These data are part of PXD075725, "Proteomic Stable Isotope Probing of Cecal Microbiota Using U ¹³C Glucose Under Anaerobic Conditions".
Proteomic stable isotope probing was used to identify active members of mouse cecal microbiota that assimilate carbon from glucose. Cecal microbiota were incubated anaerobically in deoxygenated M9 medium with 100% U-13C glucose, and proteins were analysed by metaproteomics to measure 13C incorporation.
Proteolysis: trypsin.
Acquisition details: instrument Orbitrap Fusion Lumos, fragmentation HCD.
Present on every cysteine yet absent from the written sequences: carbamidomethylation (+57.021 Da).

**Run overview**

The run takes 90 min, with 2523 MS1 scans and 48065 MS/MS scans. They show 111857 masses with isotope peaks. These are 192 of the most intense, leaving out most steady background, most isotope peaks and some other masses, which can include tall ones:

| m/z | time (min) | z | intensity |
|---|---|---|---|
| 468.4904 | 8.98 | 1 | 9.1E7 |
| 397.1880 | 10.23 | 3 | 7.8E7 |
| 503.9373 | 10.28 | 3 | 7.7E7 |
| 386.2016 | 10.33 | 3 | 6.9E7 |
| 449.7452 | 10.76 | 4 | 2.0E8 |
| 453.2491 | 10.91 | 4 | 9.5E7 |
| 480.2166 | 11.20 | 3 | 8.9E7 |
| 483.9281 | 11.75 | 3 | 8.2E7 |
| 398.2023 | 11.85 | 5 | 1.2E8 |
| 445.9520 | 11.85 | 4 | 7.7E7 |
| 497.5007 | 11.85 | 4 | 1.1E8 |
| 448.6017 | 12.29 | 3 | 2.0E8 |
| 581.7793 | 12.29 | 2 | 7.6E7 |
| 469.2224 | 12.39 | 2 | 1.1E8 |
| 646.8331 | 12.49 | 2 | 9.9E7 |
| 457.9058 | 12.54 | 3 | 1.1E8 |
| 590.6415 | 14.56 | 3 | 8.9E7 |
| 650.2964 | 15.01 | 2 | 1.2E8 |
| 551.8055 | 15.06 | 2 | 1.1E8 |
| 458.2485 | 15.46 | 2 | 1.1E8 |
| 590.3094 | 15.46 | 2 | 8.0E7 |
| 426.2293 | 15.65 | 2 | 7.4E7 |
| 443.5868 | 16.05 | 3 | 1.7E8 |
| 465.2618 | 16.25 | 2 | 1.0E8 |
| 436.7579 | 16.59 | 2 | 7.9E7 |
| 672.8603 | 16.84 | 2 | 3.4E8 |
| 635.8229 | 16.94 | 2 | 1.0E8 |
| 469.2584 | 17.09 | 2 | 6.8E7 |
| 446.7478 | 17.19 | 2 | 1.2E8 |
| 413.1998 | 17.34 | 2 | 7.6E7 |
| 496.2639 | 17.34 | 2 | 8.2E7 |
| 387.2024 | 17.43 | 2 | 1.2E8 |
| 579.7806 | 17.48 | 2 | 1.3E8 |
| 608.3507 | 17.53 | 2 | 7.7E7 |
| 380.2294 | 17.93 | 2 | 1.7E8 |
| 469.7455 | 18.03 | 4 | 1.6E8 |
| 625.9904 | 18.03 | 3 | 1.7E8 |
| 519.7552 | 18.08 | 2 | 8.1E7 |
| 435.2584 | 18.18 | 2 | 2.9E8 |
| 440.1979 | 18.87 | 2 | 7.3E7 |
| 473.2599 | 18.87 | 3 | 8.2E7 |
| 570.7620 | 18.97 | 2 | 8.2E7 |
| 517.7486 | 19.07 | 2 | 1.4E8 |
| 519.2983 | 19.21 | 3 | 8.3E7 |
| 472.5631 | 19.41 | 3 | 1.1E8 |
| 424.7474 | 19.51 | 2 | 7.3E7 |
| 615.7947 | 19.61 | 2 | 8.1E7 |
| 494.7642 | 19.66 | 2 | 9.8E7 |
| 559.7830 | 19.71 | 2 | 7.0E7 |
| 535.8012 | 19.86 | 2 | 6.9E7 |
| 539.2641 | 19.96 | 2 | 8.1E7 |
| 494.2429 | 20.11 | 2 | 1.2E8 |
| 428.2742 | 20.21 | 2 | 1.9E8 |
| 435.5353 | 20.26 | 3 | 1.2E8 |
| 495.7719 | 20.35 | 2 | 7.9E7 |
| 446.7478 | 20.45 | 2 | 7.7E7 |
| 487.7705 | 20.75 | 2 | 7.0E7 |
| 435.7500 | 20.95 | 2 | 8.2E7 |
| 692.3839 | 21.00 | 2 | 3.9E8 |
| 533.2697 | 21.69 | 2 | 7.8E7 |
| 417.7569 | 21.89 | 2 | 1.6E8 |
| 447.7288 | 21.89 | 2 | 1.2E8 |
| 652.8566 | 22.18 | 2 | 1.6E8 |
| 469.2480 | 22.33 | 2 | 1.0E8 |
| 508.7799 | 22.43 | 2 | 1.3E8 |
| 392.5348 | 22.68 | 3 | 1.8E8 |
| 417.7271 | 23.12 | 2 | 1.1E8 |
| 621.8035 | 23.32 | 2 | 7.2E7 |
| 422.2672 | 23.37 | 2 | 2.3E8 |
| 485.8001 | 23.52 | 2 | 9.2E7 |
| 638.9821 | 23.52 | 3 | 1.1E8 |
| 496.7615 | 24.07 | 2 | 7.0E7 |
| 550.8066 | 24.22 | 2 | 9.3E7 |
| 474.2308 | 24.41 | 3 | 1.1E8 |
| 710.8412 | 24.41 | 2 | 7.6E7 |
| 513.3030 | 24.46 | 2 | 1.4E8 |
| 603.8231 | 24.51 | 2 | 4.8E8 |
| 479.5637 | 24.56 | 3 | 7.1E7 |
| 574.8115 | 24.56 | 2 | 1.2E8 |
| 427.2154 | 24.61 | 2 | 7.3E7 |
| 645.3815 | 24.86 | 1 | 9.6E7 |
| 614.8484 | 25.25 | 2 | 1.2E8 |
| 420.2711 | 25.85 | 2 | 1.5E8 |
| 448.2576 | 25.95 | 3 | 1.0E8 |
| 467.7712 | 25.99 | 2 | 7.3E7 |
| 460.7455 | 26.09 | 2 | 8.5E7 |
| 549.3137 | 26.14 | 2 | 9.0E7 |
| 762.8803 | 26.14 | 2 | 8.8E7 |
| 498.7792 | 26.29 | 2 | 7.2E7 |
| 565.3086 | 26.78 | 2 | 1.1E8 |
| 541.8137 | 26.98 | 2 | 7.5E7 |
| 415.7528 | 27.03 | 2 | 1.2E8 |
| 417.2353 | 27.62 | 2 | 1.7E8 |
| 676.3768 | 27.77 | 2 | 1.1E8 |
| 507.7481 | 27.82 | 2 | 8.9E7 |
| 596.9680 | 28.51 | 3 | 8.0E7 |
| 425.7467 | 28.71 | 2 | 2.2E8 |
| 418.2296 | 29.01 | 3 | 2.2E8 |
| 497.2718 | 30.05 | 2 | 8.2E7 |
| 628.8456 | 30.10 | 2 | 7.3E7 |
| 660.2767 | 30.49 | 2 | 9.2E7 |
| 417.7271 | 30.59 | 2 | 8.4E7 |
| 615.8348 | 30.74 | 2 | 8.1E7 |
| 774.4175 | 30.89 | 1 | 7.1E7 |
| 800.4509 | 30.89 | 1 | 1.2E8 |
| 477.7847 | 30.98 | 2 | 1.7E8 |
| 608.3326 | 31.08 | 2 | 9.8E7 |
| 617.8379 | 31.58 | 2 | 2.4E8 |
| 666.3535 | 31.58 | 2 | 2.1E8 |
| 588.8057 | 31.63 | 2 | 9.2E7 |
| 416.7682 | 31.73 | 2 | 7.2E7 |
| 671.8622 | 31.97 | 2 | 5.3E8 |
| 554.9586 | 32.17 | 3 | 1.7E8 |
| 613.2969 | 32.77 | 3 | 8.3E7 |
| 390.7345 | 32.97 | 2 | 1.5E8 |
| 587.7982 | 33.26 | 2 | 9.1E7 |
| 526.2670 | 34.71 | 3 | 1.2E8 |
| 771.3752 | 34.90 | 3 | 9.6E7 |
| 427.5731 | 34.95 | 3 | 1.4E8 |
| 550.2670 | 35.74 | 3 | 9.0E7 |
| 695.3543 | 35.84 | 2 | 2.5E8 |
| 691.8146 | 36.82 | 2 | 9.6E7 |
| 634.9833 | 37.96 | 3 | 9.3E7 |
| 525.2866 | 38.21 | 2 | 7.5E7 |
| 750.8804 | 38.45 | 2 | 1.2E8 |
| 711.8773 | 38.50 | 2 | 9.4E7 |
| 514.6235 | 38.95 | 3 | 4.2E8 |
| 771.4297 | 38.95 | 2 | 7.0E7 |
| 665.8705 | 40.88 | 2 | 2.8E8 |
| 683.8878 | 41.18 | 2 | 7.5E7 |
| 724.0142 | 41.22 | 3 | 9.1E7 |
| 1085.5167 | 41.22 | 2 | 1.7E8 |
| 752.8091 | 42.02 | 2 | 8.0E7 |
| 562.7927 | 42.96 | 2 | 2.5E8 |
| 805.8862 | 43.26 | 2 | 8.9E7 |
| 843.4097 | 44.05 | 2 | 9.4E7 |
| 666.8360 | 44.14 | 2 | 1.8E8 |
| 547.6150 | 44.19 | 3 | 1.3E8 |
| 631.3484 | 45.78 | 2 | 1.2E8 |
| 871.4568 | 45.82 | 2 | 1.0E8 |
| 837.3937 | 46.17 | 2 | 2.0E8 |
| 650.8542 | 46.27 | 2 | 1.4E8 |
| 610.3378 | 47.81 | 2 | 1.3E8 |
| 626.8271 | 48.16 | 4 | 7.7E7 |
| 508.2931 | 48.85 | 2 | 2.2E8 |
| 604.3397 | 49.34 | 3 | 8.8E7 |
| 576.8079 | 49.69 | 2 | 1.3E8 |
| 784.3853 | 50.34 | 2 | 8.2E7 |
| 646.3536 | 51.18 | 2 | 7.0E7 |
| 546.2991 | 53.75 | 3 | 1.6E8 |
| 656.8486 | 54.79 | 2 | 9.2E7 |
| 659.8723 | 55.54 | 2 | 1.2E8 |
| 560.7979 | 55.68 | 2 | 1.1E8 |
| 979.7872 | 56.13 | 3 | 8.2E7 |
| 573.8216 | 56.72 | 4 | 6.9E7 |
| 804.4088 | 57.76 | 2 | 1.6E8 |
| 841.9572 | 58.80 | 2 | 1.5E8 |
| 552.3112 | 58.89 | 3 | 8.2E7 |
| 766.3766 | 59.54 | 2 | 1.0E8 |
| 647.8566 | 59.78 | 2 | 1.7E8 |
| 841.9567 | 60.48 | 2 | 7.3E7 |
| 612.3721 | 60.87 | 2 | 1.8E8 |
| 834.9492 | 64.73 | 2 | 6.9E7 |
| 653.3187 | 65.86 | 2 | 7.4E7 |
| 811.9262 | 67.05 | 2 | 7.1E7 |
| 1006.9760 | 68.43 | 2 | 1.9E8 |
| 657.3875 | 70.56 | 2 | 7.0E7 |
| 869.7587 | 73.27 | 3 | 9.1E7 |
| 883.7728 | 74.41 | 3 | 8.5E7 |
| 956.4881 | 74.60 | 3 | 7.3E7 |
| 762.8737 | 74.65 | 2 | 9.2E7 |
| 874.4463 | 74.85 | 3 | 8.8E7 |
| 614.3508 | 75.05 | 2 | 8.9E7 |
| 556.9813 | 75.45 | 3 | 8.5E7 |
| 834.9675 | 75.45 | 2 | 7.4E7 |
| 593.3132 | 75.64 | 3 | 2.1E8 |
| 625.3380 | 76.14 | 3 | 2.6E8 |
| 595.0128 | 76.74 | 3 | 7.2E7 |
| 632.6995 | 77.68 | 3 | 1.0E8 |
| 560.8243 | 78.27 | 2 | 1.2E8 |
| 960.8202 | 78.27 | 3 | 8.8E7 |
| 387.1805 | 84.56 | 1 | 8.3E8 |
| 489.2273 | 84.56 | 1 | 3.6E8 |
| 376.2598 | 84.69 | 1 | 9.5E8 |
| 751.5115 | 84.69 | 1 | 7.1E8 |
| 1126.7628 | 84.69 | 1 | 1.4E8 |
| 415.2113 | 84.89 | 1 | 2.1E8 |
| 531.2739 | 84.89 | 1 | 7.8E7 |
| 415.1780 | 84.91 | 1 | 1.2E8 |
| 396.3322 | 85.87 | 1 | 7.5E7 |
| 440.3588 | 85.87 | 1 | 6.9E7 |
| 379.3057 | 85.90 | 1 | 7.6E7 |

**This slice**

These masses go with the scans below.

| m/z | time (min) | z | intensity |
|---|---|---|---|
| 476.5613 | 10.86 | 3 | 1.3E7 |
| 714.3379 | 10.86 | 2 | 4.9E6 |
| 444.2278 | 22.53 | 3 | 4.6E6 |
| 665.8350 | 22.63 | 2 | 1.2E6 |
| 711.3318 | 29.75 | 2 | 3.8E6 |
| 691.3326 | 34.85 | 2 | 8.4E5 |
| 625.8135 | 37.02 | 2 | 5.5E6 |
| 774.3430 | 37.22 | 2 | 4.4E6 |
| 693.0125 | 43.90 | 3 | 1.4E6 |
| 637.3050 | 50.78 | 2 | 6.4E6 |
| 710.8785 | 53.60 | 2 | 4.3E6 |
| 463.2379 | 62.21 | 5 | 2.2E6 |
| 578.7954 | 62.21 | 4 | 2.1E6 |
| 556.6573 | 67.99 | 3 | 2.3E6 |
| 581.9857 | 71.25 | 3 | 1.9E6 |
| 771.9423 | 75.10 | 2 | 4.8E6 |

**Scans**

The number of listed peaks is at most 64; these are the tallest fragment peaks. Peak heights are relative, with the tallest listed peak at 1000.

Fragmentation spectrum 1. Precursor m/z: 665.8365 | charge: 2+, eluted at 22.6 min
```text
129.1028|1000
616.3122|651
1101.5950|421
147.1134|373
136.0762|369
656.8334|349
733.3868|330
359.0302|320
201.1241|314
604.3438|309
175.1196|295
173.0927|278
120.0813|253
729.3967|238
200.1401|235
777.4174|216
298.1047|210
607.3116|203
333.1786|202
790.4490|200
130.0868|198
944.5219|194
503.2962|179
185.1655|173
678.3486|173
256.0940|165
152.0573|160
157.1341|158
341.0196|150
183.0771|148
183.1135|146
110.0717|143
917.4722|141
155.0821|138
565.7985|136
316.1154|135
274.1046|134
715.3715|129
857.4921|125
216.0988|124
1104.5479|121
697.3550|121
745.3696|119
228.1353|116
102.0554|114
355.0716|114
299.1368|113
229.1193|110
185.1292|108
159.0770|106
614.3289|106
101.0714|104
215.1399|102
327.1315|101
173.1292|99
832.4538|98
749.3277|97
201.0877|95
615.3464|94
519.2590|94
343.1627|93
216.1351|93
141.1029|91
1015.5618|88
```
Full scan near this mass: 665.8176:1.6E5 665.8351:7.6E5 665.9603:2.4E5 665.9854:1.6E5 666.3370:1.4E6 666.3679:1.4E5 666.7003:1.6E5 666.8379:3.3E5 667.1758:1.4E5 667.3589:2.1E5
Candidate peptides:
1) EADASKLPWGEK | almost certain, 99%
Marked peaks: {"y1": 147.1134, "y3": 333.1786, "y4": 519.2590, "y5": 616.3122, "y6": 729.3967, "y7": 857.4921, "y8": 944.5219, "y9": 1015.5618, "y10++": 565.7985, "b2": 201.0877, "b3": 316.1154, "b7": 715.3715, "y1-H2O": 129.1028, "y1-NH3": 130.0868, "b2-H2O": 183.0771, "b3-H2O": 298.1047, "b7-H2O": 697.3550, "a1": 102.0554, "a2": 173.0927, "prec-H2O++": 656.8334, "int DAS-H2O": 256.0940, "int DAS": 274.1046}

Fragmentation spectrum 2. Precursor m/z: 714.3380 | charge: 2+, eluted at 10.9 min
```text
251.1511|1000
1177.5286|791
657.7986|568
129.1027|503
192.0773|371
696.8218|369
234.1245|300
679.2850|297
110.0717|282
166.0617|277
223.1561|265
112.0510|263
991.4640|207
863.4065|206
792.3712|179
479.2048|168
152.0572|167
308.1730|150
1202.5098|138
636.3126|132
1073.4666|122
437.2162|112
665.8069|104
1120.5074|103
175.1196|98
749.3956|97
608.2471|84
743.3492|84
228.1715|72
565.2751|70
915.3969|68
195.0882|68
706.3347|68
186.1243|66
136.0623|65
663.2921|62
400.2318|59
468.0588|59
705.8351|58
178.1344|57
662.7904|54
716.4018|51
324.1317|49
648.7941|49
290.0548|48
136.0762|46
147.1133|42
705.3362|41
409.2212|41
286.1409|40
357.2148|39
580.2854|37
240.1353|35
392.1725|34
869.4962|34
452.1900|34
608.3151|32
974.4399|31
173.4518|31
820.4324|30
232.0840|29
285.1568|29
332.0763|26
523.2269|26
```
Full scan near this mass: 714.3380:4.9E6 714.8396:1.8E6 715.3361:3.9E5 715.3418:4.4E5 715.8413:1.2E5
Candidate peptides:
1) LHGEQAIAESGCR | almost certain, 99%
Marked peaks: {"y1": 175.1196, "y3": 392.1725, "y4": 479.2048, "y5": 608.2471, "y6": 679.2850, "y7": 792.3712, "y8": 863.4065, "y9": 991.4640, "y10": 1120.5074, "y11": 1177.5286, "y12++": 657.7986, "b2": 251.1511, "b3": 308.1730, "b4": 437.2162, "b5": 565.2751, "b6": 636.3126, "b7": 749.3956, "b8": 820.4324, "y9-NH3": 974.4399, "y12-H2O++": 648.7941, "a2": 223.1561, "a4": 409.2212, "a6": 608.3151, "prec-H2O++": 705.3362, "int HG": 195.0882, "int HGE": 324.1317, "int HGEQ": 452.1900, "H immonium": 110.0717, "prec-H2O++ M+1": 705.8351, "prec-H2O++ M+2": 706.3347}

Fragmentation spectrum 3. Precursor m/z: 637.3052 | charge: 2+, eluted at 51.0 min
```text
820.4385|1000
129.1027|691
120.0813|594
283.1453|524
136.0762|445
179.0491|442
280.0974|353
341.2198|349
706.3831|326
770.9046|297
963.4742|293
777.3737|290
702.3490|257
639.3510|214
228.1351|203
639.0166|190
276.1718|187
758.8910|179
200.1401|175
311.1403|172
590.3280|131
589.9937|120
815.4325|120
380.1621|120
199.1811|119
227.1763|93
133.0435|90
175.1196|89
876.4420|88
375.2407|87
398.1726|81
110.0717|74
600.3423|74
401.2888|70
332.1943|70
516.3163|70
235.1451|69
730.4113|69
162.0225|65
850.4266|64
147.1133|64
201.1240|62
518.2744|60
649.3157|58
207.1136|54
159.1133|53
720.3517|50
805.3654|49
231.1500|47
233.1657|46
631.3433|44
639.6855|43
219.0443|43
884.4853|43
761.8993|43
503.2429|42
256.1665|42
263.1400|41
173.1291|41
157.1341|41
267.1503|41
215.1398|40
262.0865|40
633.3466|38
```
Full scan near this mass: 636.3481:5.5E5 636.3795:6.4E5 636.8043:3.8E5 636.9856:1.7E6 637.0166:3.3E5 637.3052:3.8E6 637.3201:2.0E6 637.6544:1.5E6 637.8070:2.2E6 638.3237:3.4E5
Candidate peptides:
1) FYSVGAMWNAK | almost certain, 99%
Marked peaks: {"y1": 147.1133, "y3": 332.1943, "y4": 518.2744, "y5": 649.3157, "y6": 720.3517, "y7": 777.3737, "y8": 876.4420, "y9": 963.4742, "b2": 311.1403, "b3": 398.1726, "y1-H2O": 129.1027, "y2-H2O": 200.1401, "y2-NH3": 201.1240, "b3-H2O": 380.1621, "a2": 283.1453, "int VGA": 228.1351, "F immonium": 120.0813, "Y immonium": 136.0762}

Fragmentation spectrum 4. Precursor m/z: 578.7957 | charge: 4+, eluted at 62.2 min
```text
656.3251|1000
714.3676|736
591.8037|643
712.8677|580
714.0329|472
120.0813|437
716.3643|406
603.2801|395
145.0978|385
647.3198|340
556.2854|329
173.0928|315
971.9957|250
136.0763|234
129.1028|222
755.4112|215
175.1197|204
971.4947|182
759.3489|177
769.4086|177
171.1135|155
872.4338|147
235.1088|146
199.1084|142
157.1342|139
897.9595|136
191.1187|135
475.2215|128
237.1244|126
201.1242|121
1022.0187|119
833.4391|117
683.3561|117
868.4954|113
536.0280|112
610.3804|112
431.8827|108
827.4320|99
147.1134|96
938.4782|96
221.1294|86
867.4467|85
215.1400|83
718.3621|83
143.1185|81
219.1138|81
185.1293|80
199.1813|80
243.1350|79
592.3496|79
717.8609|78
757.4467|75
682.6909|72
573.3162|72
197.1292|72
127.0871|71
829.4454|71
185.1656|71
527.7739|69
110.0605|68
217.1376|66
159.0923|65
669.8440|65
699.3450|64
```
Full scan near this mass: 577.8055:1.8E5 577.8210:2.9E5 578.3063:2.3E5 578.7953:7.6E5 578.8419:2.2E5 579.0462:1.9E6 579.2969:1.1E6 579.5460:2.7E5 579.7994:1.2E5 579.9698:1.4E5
Candidate peptides:
1) ATPTFEQLLEAGCHFGHLKR | almost certain, 99%
Marked peaks: {"y1": 175.1197, "y5": 610.3804, "y6": 757.4467, "y8++": 527.7739, "y9++": 556.2854, "y10++": 591.8037, "y11++": 656.3251, "y12++": 712.8677, "y13++": 769.4086, "y14++": 833.4391, "y15++": 897.9595, "y16++": 971.4947, "y17++": 1022.0187, "y18+++": 714.0329, "b2": 173.0928, "y11-H2O++": 647.3198, "a2": 145.0978, "int TP-CO": 171.1135, "int TP": 199.1084, "int LE-CO": 215.1400, "int LE": 243.1350, "int PTFE": 475.2215, "int PTFEQ": 603.2801, "int PTFEQL": 716.3643, "F immonium": 120.0813, "y18+++ M+1": 714.3676, "y16++ M+1": 971.9957}

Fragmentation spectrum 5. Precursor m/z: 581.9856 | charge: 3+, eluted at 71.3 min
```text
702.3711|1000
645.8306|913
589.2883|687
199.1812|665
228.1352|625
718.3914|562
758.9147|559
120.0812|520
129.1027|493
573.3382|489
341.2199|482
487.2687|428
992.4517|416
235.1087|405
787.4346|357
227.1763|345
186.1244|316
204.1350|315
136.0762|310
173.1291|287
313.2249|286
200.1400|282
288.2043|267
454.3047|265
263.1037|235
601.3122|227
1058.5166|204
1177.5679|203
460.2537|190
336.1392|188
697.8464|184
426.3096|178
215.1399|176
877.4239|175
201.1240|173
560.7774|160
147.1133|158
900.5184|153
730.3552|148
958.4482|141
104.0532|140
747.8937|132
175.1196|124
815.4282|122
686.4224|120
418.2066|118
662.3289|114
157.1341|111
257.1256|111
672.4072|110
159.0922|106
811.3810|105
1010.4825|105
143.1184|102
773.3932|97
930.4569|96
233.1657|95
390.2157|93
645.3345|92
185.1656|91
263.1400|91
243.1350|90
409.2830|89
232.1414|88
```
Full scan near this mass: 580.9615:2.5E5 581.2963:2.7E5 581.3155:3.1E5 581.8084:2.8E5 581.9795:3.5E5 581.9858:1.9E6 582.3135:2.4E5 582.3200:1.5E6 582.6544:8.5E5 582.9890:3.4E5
Candidate peptides:
1) GGIILLGKDFENPWGK | almost certain, 99%
Marked peaks: {"y1": 147.1133, "y2": 204.1350, "y3": 390.2157, "y4": 487.2687, "y5": 601.3122, "y6": 730.3552, "y7": 877.4239, "y8": 992.4517, "y9++": 560.7774, "y10": 1177.5679, "y10++": 589.2883, "y11++": 645.8306, "y12++": 702.3711, "y13++": 758.9147, "b3": 228.1352, "b4": 341.2199, "b5": 454.3047, "y1-H2O": 129.1027, "y2-H2O": 186.1244, "a3": 200.1400, "a4": 313.2249, "a5": 426.3096, "int II-CO": 199.1812, "int II": 227.1763, "int DF-CO": 235.1087, "int DF": 263.1037, "F immonium": 120.0812, "W immonium": 159.0922}

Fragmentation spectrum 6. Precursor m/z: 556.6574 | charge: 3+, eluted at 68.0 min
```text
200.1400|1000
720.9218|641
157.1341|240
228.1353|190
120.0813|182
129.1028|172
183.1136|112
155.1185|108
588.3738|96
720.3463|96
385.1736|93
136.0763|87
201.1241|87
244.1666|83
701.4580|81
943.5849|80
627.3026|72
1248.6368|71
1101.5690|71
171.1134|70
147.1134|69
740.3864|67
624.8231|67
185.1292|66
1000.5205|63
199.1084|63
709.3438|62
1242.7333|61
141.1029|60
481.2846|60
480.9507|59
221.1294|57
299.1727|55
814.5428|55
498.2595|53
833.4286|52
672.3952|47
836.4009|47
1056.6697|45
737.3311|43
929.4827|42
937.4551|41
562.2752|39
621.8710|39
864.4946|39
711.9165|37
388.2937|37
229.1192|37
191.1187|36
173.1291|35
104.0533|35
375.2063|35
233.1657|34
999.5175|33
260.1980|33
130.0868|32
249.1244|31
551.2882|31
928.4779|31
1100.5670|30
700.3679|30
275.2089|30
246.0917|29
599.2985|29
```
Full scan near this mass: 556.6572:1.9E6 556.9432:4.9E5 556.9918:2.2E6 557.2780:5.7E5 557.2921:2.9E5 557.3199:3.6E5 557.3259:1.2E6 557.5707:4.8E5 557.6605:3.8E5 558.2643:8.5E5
Candidate peptides:
1) NIPTGEIEIIAEKLK | almost certain, 99%
Marked peaks: {"y1": 147.1134, "y2": 260.1980, "y3": 388.2937, "y5": 588.3738, "y6": 701.4580, "y7": 814.5428, "y8": 943.5849, "y9": 1056.6697, "y11": 1242.7333, "y11++": 621.8710, "y12++": 672.3952, "y13++": 720.9218, "y13+++": 480.9507, "b2": 228.1353, "y1-H2O": 129.1028, "y1-NH3": 130.0868, "y13-H2O++": 711.9165, "a2": 200.1400, "int IA-CO": 157.1341, "int PT-CO": 171.1134, "int IA": 185.1292, "int PT": 199.1084, "int PTGE": 385.1736, "int PTGEI": 498.2595, "int PTGEIE": 627.3026, "y13+++ M+1": 481.2846}
Likely co-fragmented peptide: GKYDLCVLDVMMPK (3+, m/z 556.94): y2 244.1666, y3 375.2063, y6 720.3463, b6 737.3311, y7 833.4286, b7 836.4009

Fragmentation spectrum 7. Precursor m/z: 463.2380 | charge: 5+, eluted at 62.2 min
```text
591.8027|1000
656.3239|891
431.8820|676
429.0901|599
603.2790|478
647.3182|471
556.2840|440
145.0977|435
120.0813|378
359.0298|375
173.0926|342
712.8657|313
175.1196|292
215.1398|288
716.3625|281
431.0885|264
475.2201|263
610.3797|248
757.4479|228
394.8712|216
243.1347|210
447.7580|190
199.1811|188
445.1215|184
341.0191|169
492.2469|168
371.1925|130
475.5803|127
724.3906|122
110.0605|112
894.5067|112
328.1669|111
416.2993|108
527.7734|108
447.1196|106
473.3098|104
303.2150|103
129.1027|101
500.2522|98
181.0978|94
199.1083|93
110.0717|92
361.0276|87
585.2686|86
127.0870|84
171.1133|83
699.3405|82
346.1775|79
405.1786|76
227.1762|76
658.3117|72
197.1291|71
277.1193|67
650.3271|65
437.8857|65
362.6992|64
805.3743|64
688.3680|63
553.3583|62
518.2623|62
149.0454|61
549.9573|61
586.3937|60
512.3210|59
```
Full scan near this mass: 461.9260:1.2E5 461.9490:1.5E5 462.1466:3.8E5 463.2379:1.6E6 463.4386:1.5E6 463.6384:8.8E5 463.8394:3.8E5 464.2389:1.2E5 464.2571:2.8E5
The same neutral mass as scan 4, at another charge and at about the same time. Recurring here: that scan's y1, y5, y6, y8++, y9++, y10++, y11++ and y12++.
Candidate peptides:
1) ATPTFEQLLEAGCHFGHLKR | almost certain, 99%
Marked peaks: {"y1": 175.1196, "y2": 303.2150, "y3": 416.2993, "y4": 553.3583, "y5": 610.3797, "y6": 757.4479, "y7": 894.5067, "y7++": 447.7580, "y8++": 527.7734, "y9++": 556.2840, "y10++": 591.8027, "y10+++": 394.8712, "y11++": 656.3239, "y11+++": 437.8857, "y12++": 712.8657, "y12+++": 475.5803, "b2": 173.0926, "b4": 371.1925, "b5": 518.2623, "y11-H2O++": 647.3182, "b5-H2O": 500.2522, "a2": 145.0977, "int TP-CO": 171.1133, "int TP-H2O": 181.0978, "int TP": 199.1083, "int LL-CO": 199.1811, "int LE-CO": 215.1398, "int LL": 227.1762, "int LE": 243.1347, "int FE": 277.1193, "int PTF-H2O": 328.1669, "int PTF": 346.1775, "int FEQ": 405.1786, "int PTFE": 475.2201, "int PTFEQ": 603.2790, "int PTFEQL": 716.3625, "H immonium": 110.0717, "F immonium": 120.0813}

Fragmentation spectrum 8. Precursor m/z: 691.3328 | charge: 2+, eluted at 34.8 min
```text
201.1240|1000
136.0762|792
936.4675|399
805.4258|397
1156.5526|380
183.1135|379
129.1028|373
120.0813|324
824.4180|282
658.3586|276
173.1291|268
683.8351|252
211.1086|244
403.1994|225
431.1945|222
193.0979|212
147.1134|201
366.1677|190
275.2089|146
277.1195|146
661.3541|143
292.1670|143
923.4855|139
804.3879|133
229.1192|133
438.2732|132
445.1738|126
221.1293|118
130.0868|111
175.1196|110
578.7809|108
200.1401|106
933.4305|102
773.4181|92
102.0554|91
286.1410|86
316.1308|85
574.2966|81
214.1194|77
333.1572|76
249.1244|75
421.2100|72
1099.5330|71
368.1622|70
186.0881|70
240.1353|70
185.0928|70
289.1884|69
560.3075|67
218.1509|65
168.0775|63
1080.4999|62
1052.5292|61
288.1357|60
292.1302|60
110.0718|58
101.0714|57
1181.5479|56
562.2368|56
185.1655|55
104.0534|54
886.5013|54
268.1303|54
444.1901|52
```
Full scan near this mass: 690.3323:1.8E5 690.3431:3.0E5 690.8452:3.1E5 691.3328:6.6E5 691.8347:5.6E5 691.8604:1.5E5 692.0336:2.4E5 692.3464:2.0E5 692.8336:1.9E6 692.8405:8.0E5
Candidate peptides:
1) SITFETEGINDR | highly likely, 85%
Marked peaks: {"y1": 175.1196, "y5": 574.2966, "y7": 804.3879, "y8": 933.4305, "y9": 1080.4999, "y10": 1181.5479, "b2": 201.1240, "b2-H2O": 183.1135, "a2": 173.1291, "E immonium": 102.0554, "F immonium": 120.0813}

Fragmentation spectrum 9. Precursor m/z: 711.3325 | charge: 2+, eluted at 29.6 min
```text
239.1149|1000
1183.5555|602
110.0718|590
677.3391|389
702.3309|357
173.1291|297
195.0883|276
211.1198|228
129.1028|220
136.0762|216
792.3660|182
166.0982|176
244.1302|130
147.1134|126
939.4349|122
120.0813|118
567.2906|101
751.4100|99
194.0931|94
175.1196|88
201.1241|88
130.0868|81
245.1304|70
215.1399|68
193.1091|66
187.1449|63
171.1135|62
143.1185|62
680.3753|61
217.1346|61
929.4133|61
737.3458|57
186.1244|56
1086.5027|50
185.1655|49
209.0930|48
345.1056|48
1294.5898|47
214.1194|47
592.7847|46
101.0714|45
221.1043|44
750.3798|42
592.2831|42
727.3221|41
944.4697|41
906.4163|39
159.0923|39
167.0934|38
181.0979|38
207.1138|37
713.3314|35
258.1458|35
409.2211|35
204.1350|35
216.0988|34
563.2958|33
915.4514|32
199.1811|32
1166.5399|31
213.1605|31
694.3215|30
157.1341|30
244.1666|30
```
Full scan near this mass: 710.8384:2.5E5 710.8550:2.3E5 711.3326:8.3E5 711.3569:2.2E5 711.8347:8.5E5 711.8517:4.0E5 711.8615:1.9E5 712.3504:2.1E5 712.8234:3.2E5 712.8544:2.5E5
Candidate peptides:
1) HTPFFDNYRPQ | almost certain, 99%
Marked peaks: {"y2": 244.1302, "y4": 563.2958, "y5": 677.3391, "y6": 792.3660, "y7": 939.4349, "y8": 1086.5027, "y9": 1183.5555, "y9++": 592.2831, "b2": 239.1149, "y9-NH3": 1166.5399, "b2-H2O": 221.1043, "b6-H2O": 727.3221, "a2": 211.1198, "prec-H2O++": 702.3309, "int PF-CO": 217.1346, "int PF": 245.1304, "Q immonium": 101.0714, "H immonium": 110.0718, "F immonium": 120.0813, "Y immonium": 136.0762, "y9++ M+1": 592.7847}

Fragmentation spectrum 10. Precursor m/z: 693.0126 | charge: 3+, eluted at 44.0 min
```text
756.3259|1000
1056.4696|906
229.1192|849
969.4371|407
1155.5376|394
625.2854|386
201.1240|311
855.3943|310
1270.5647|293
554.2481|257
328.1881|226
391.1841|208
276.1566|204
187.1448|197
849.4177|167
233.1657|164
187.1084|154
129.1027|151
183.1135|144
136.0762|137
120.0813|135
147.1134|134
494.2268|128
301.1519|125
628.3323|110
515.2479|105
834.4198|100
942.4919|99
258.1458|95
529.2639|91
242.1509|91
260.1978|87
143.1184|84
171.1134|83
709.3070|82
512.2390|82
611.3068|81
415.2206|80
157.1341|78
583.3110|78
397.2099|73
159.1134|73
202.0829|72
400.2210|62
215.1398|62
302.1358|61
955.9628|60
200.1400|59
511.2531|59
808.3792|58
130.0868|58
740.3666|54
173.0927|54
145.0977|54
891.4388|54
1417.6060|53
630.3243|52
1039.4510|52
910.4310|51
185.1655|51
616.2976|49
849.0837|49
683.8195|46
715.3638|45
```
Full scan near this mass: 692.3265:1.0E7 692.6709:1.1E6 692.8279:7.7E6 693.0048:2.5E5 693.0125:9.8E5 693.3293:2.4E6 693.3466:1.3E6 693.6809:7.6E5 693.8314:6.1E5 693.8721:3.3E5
Candidate peptides:
1) TSHEIQKIETWDYADLK | about even, 60%
Marked peaks: {"y1": 147.1134, "y2": 260.1978, "y7": 910.4310, "y15+++": 630.3243, "y1-H2O": 129.1027, "y1-NH3": 130.0868, "Y immonium": 136.0762}
Likely co-fragmented peptide: IDVSNVMAYDEK (2+, m/z 692.33): b2 229.1192, y2 276.1566, b3 328.1881, y3 391.1841, b4 415.2206, b5 529.2639, y4 554.2481, y5 625.2854, b6 628.3323, y6 756.3259, y7 855.3943, y8 969.4371, y9 1056.4696, y10 1155.5376, y11 1270.5647

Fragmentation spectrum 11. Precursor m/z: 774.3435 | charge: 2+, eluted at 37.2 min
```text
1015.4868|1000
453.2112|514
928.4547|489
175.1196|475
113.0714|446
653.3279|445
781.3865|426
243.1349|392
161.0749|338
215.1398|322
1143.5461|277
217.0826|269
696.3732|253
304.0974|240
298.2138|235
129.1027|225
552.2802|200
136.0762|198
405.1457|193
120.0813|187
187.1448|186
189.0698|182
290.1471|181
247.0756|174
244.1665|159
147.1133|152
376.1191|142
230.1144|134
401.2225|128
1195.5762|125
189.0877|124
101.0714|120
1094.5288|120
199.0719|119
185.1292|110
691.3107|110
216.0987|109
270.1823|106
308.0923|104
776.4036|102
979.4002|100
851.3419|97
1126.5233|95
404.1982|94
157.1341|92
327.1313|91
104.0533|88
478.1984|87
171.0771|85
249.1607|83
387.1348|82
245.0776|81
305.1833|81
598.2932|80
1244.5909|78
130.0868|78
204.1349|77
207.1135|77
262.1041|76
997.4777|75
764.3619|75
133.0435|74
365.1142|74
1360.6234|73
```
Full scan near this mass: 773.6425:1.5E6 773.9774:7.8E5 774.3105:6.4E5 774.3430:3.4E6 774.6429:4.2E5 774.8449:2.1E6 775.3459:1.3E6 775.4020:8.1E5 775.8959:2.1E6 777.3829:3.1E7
Candidate peptides:
1) GMDTQSFQTVYDR | almost certain, 99%
Marked peaks: {"y1": 175.1196, "y2": 290.1471, "y3": 453.2112, "y4": 552.2802, "y5": 653.3279, "y6": 781.3865, "y7": 928.4547, "y8": 1015.4868, "y9": 1143.5461, "y10": 1244.5909, "b2": 189.0698, "b3": 304.0974, "b4": 405.1457, "y6-NH3": 764.3619, "y8-H2O": 997.4777, "y9-NH3": 1126.5233, "b4-H2O": 387.1348, "a2": 161.0749, "int DT-CO": 189.0877, "int DT-H2O": 199.0719, "int QS": 216.0987, "int DT": 217.0826, "int TQ": 230.1144, "Q immonium": 101.0714, "M immonium": 104.0533, "F immonium": 120.0813, "Y immonium": 136.0762}
Likely co-fragmented peptide: MDELGFGNCTNTGACSAECPK (3+, m/z 773.64): y1 147.1133, y2 244.1665, b2 247.0756, b3 376.1191, y3 404.1982, y6 691.3107, y7 851.3419, y9 979.4002

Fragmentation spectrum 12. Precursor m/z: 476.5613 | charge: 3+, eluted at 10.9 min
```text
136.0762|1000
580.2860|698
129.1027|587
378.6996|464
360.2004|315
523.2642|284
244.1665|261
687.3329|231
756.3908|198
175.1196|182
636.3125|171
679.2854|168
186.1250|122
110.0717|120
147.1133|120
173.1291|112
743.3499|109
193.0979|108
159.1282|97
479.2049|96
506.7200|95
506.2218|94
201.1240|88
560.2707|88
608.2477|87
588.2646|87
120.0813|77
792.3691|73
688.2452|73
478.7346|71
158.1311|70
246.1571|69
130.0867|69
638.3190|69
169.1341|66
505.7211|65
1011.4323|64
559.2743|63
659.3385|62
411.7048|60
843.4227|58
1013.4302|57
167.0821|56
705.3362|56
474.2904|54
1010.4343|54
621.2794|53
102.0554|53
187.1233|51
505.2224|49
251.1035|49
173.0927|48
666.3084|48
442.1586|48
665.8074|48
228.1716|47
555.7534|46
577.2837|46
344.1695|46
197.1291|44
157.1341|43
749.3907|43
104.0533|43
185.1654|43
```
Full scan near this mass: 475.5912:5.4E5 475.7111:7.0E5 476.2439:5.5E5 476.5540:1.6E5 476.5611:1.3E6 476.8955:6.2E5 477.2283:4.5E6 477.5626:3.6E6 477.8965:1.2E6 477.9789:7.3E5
Same neutral mass as scan 2, at another charge and at about the same time. Shared peaks include scan 2's b6, b7, y1, y4, y5, y6 and y7.
Candidate peptides:
1) LHGEQAIAESGCR | highly likely, 90%
Marked peaks: {"y1": 175.1196, "y4": 479.2049, "y5": 608.2477, "y6": 679.2854, "y7": 792.3691, "b6": 636.3125, "b7": 749.3907, "E immonium": 102.0554, "H immonium": 110.0717}

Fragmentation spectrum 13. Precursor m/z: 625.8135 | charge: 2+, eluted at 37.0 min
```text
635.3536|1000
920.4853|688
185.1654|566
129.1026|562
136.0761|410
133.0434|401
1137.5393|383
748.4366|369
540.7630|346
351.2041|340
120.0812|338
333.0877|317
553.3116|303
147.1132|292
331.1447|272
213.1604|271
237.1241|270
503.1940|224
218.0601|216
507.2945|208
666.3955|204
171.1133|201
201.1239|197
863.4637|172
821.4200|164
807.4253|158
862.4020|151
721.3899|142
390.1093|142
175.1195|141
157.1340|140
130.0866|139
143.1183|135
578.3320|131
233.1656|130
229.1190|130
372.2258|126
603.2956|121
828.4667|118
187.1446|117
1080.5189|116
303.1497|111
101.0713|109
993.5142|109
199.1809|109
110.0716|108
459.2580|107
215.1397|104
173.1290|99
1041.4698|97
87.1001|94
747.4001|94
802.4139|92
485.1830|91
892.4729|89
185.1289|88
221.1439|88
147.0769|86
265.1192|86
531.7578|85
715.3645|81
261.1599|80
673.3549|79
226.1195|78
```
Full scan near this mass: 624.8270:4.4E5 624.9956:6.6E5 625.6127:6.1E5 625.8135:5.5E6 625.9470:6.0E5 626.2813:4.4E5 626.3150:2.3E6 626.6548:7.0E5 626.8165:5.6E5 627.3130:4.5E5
Candidate peptides:
1) IGCGDIGAGVGFK | almost certain, 99%
Marked peaks: {"y1": 147.1132, "y3": 351.2041, "y5": 507.2945, "y6": 578.3320, "y7": 635.3536, "y8": 748.4366, "y9": 863.4637, "y10": 920.4853, "y11": 1080.5189, "y11++": 540.7630, "y12": 1137.5393, "b2": 171.1133, "b3": 331.1447, "b5": 503.1940, "y1-H2O": 129.1026, "y1-NH3": 130.0866, "y11-H2O++": 531.7578, "b5-H2O": 485.1830, "a2": 143.1183, "a3": 303.1497, "int DI-CO": 201.1239, "int GC": 218.0601, "int DI": 229.1190, "int CGD": 333.0877, "int GCGD": 390.1093, "F immonium": 120.0812, "C(cam) immonium": 133.0434}

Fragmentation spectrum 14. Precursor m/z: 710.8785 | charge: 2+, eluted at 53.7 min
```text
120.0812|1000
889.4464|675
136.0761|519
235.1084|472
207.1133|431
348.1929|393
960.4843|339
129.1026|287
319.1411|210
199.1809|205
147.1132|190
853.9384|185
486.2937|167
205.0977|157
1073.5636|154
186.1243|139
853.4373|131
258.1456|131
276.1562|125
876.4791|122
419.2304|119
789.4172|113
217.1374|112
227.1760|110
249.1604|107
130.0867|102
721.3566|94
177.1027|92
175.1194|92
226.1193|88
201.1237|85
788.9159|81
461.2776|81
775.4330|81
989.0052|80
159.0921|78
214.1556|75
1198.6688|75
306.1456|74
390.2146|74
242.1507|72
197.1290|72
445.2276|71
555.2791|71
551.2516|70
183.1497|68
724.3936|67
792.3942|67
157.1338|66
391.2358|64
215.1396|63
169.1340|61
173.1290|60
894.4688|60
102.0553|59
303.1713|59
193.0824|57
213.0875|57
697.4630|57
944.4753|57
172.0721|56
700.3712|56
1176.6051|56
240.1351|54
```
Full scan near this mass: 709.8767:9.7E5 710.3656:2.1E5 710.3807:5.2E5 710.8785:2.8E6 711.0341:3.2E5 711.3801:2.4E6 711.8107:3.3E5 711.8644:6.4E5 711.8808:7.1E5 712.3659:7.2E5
Candidate peptides:
1) AYILAPAGLTDGMK | almost certain, 99%
Marked peaks: {"y1": 147.1132, "y5": 551.2516, "y7": 721.3566, "y8": 792.3942, "y9": 889.4464, "y9++": 445.2276, "y10": 960.4843, "y11": 1073.5636, "b2": 235.1084, "b3": 348.1929, "b4": 461.2776, "y1-H2O": 129.1026, "y1-NH3": 130.0867, "a2": 207.1133, "int PAG": 226.1193, "int APA": 240.1351, "int AGL": 242.1507, "int PAGLTD": 555.2791, "Y immonium": 136.0761}

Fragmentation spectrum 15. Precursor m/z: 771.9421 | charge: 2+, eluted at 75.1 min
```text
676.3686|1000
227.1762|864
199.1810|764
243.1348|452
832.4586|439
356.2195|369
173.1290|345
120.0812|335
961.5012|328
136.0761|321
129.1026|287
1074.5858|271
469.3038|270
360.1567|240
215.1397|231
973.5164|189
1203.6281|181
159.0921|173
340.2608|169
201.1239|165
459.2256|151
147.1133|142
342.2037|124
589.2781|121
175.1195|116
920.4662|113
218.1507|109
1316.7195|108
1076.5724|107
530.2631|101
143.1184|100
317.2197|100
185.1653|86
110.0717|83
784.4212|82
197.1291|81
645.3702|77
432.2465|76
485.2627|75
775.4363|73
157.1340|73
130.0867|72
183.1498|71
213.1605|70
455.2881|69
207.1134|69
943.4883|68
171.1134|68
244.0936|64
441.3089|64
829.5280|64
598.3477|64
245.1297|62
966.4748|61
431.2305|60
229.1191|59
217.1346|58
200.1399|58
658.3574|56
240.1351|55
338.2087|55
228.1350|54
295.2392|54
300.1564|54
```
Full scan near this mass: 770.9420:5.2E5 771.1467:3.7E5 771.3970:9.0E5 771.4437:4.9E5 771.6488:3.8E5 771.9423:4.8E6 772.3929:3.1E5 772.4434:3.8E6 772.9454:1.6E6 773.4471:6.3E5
Candidate peptides:
1) ILIELEGVPFDVAK | almost certain, 99%
Marked peaks: {"y1": 147.1133, "y2": 218.1507, "y3": 317.2197, "y4": 432.2465, "y6": 676.3686, "y7": 775.4363, "y8": 832.4586, "y9": 961.5012, "y10": 1074.5858, "y11": 1203.6281, "y12": 1316.7195, "b2": 227.1762, "b3": 340.2608, "b4": 469.3038, "y1-H2O": 129.1026, "y1-NH3": 130.0867, "y2-H2O": 200.1399, "y2-NH3": 201.1239, "y6-H2O": 658.3574, "y9-H2O": 943.4883, "a2": 199.1810, "a4": 441.3089, "int VA-CO": 143.1184, "int VA": 171.1134, "int VP": 197.1291, "int IE-CO": 215.1397, "int PF-CO": 217.1346, "int IE": 243.1348, "int PF": 245.1297, "int LEG": 300.1564, "int LIE-H2O": 338.2087, "int LIE": 356.2195, "int PFD": 360.1567, "int VPFD": 459.2256, "int IELE": 485.2627, "int PFDVA": 530.2631, "F immonium": 120.0812}

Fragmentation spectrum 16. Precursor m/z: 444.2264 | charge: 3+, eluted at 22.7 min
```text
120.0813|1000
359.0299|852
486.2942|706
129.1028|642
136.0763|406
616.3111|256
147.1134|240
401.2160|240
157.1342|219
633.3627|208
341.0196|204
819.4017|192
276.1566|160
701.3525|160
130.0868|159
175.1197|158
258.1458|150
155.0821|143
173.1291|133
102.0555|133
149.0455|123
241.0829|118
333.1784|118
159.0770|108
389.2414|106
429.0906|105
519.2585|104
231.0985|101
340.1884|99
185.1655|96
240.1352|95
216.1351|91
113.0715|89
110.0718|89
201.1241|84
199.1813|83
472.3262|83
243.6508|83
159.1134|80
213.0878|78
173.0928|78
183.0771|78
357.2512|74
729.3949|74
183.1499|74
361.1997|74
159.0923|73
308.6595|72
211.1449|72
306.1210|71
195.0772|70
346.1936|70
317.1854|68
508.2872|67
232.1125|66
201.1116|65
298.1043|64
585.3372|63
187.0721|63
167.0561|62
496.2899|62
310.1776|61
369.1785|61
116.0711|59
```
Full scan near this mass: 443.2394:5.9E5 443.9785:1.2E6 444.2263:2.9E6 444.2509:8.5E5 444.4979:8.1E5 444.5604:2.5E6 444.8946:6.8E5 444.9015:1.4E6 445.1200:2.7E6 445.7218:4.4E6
Same neutral mass as scan 1, at another charge and at about the same time. The peaks in common include scan 1's y1, y3, y4, y5 and y6.
Candidate peptides:
1) EADASKLPWGEK | almost certain, 99%
Marked peaks: {"y1": 147.1134, "y2": 276.1566, "y3": 333.1784, "y4": 519.2585, "y5": 616.3111, "y5++": 308.6595, "y6": 729.3949, "y9++": 508.2872, "y11+++": 401.2160, "y1-H2O": 129.1028, "y1-NH3": 130.0868, "y2-H2O": 258.1458, "b2-H2O": 183.0771, "b3-H2O": 298.1043, "a1": 102.0555, "a2": 173.0928, "W immonium": 159.0923}

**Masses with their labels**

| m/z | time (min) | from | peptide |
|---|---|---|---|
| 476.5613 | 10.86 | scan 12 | LHGEQAIAESGCR |
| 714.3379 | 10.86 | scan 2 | LHGEQAIAESGCR |
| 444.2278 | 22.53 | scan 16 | EADASKLPWGEK |
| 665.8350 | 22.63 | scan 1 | EADASKLPWGEK |
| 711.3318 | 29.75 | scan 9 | HTPFFDNYRPQ |
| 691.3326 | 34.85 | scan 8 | SITFETEGINDR |
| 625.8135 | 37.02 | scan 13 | IGCGDIGAGVGFK |
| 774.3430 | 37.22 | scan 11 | GMDTQSFQTVYDR |
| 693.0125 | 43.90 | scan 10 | TSHEIQKIETWDYADLK (uncertain) |
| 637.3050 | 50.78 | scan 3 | FYSVGAMWNAK |
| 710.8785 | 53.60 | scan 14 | AYILAPAGLTDGMK |
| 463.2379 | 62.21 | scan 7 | ATPTFEQLLEAGCHFGHLKR |
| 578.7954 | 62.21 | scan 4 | ATPTFEQLLEAGCHFGHLKR |
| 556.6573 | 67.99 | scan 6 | NIPTGEIEIIAEKLK |
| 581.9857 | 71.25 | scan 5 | GGIILLGKDFENPWGK |
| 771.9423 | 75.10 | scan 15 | ILIELEGVPFDVAK |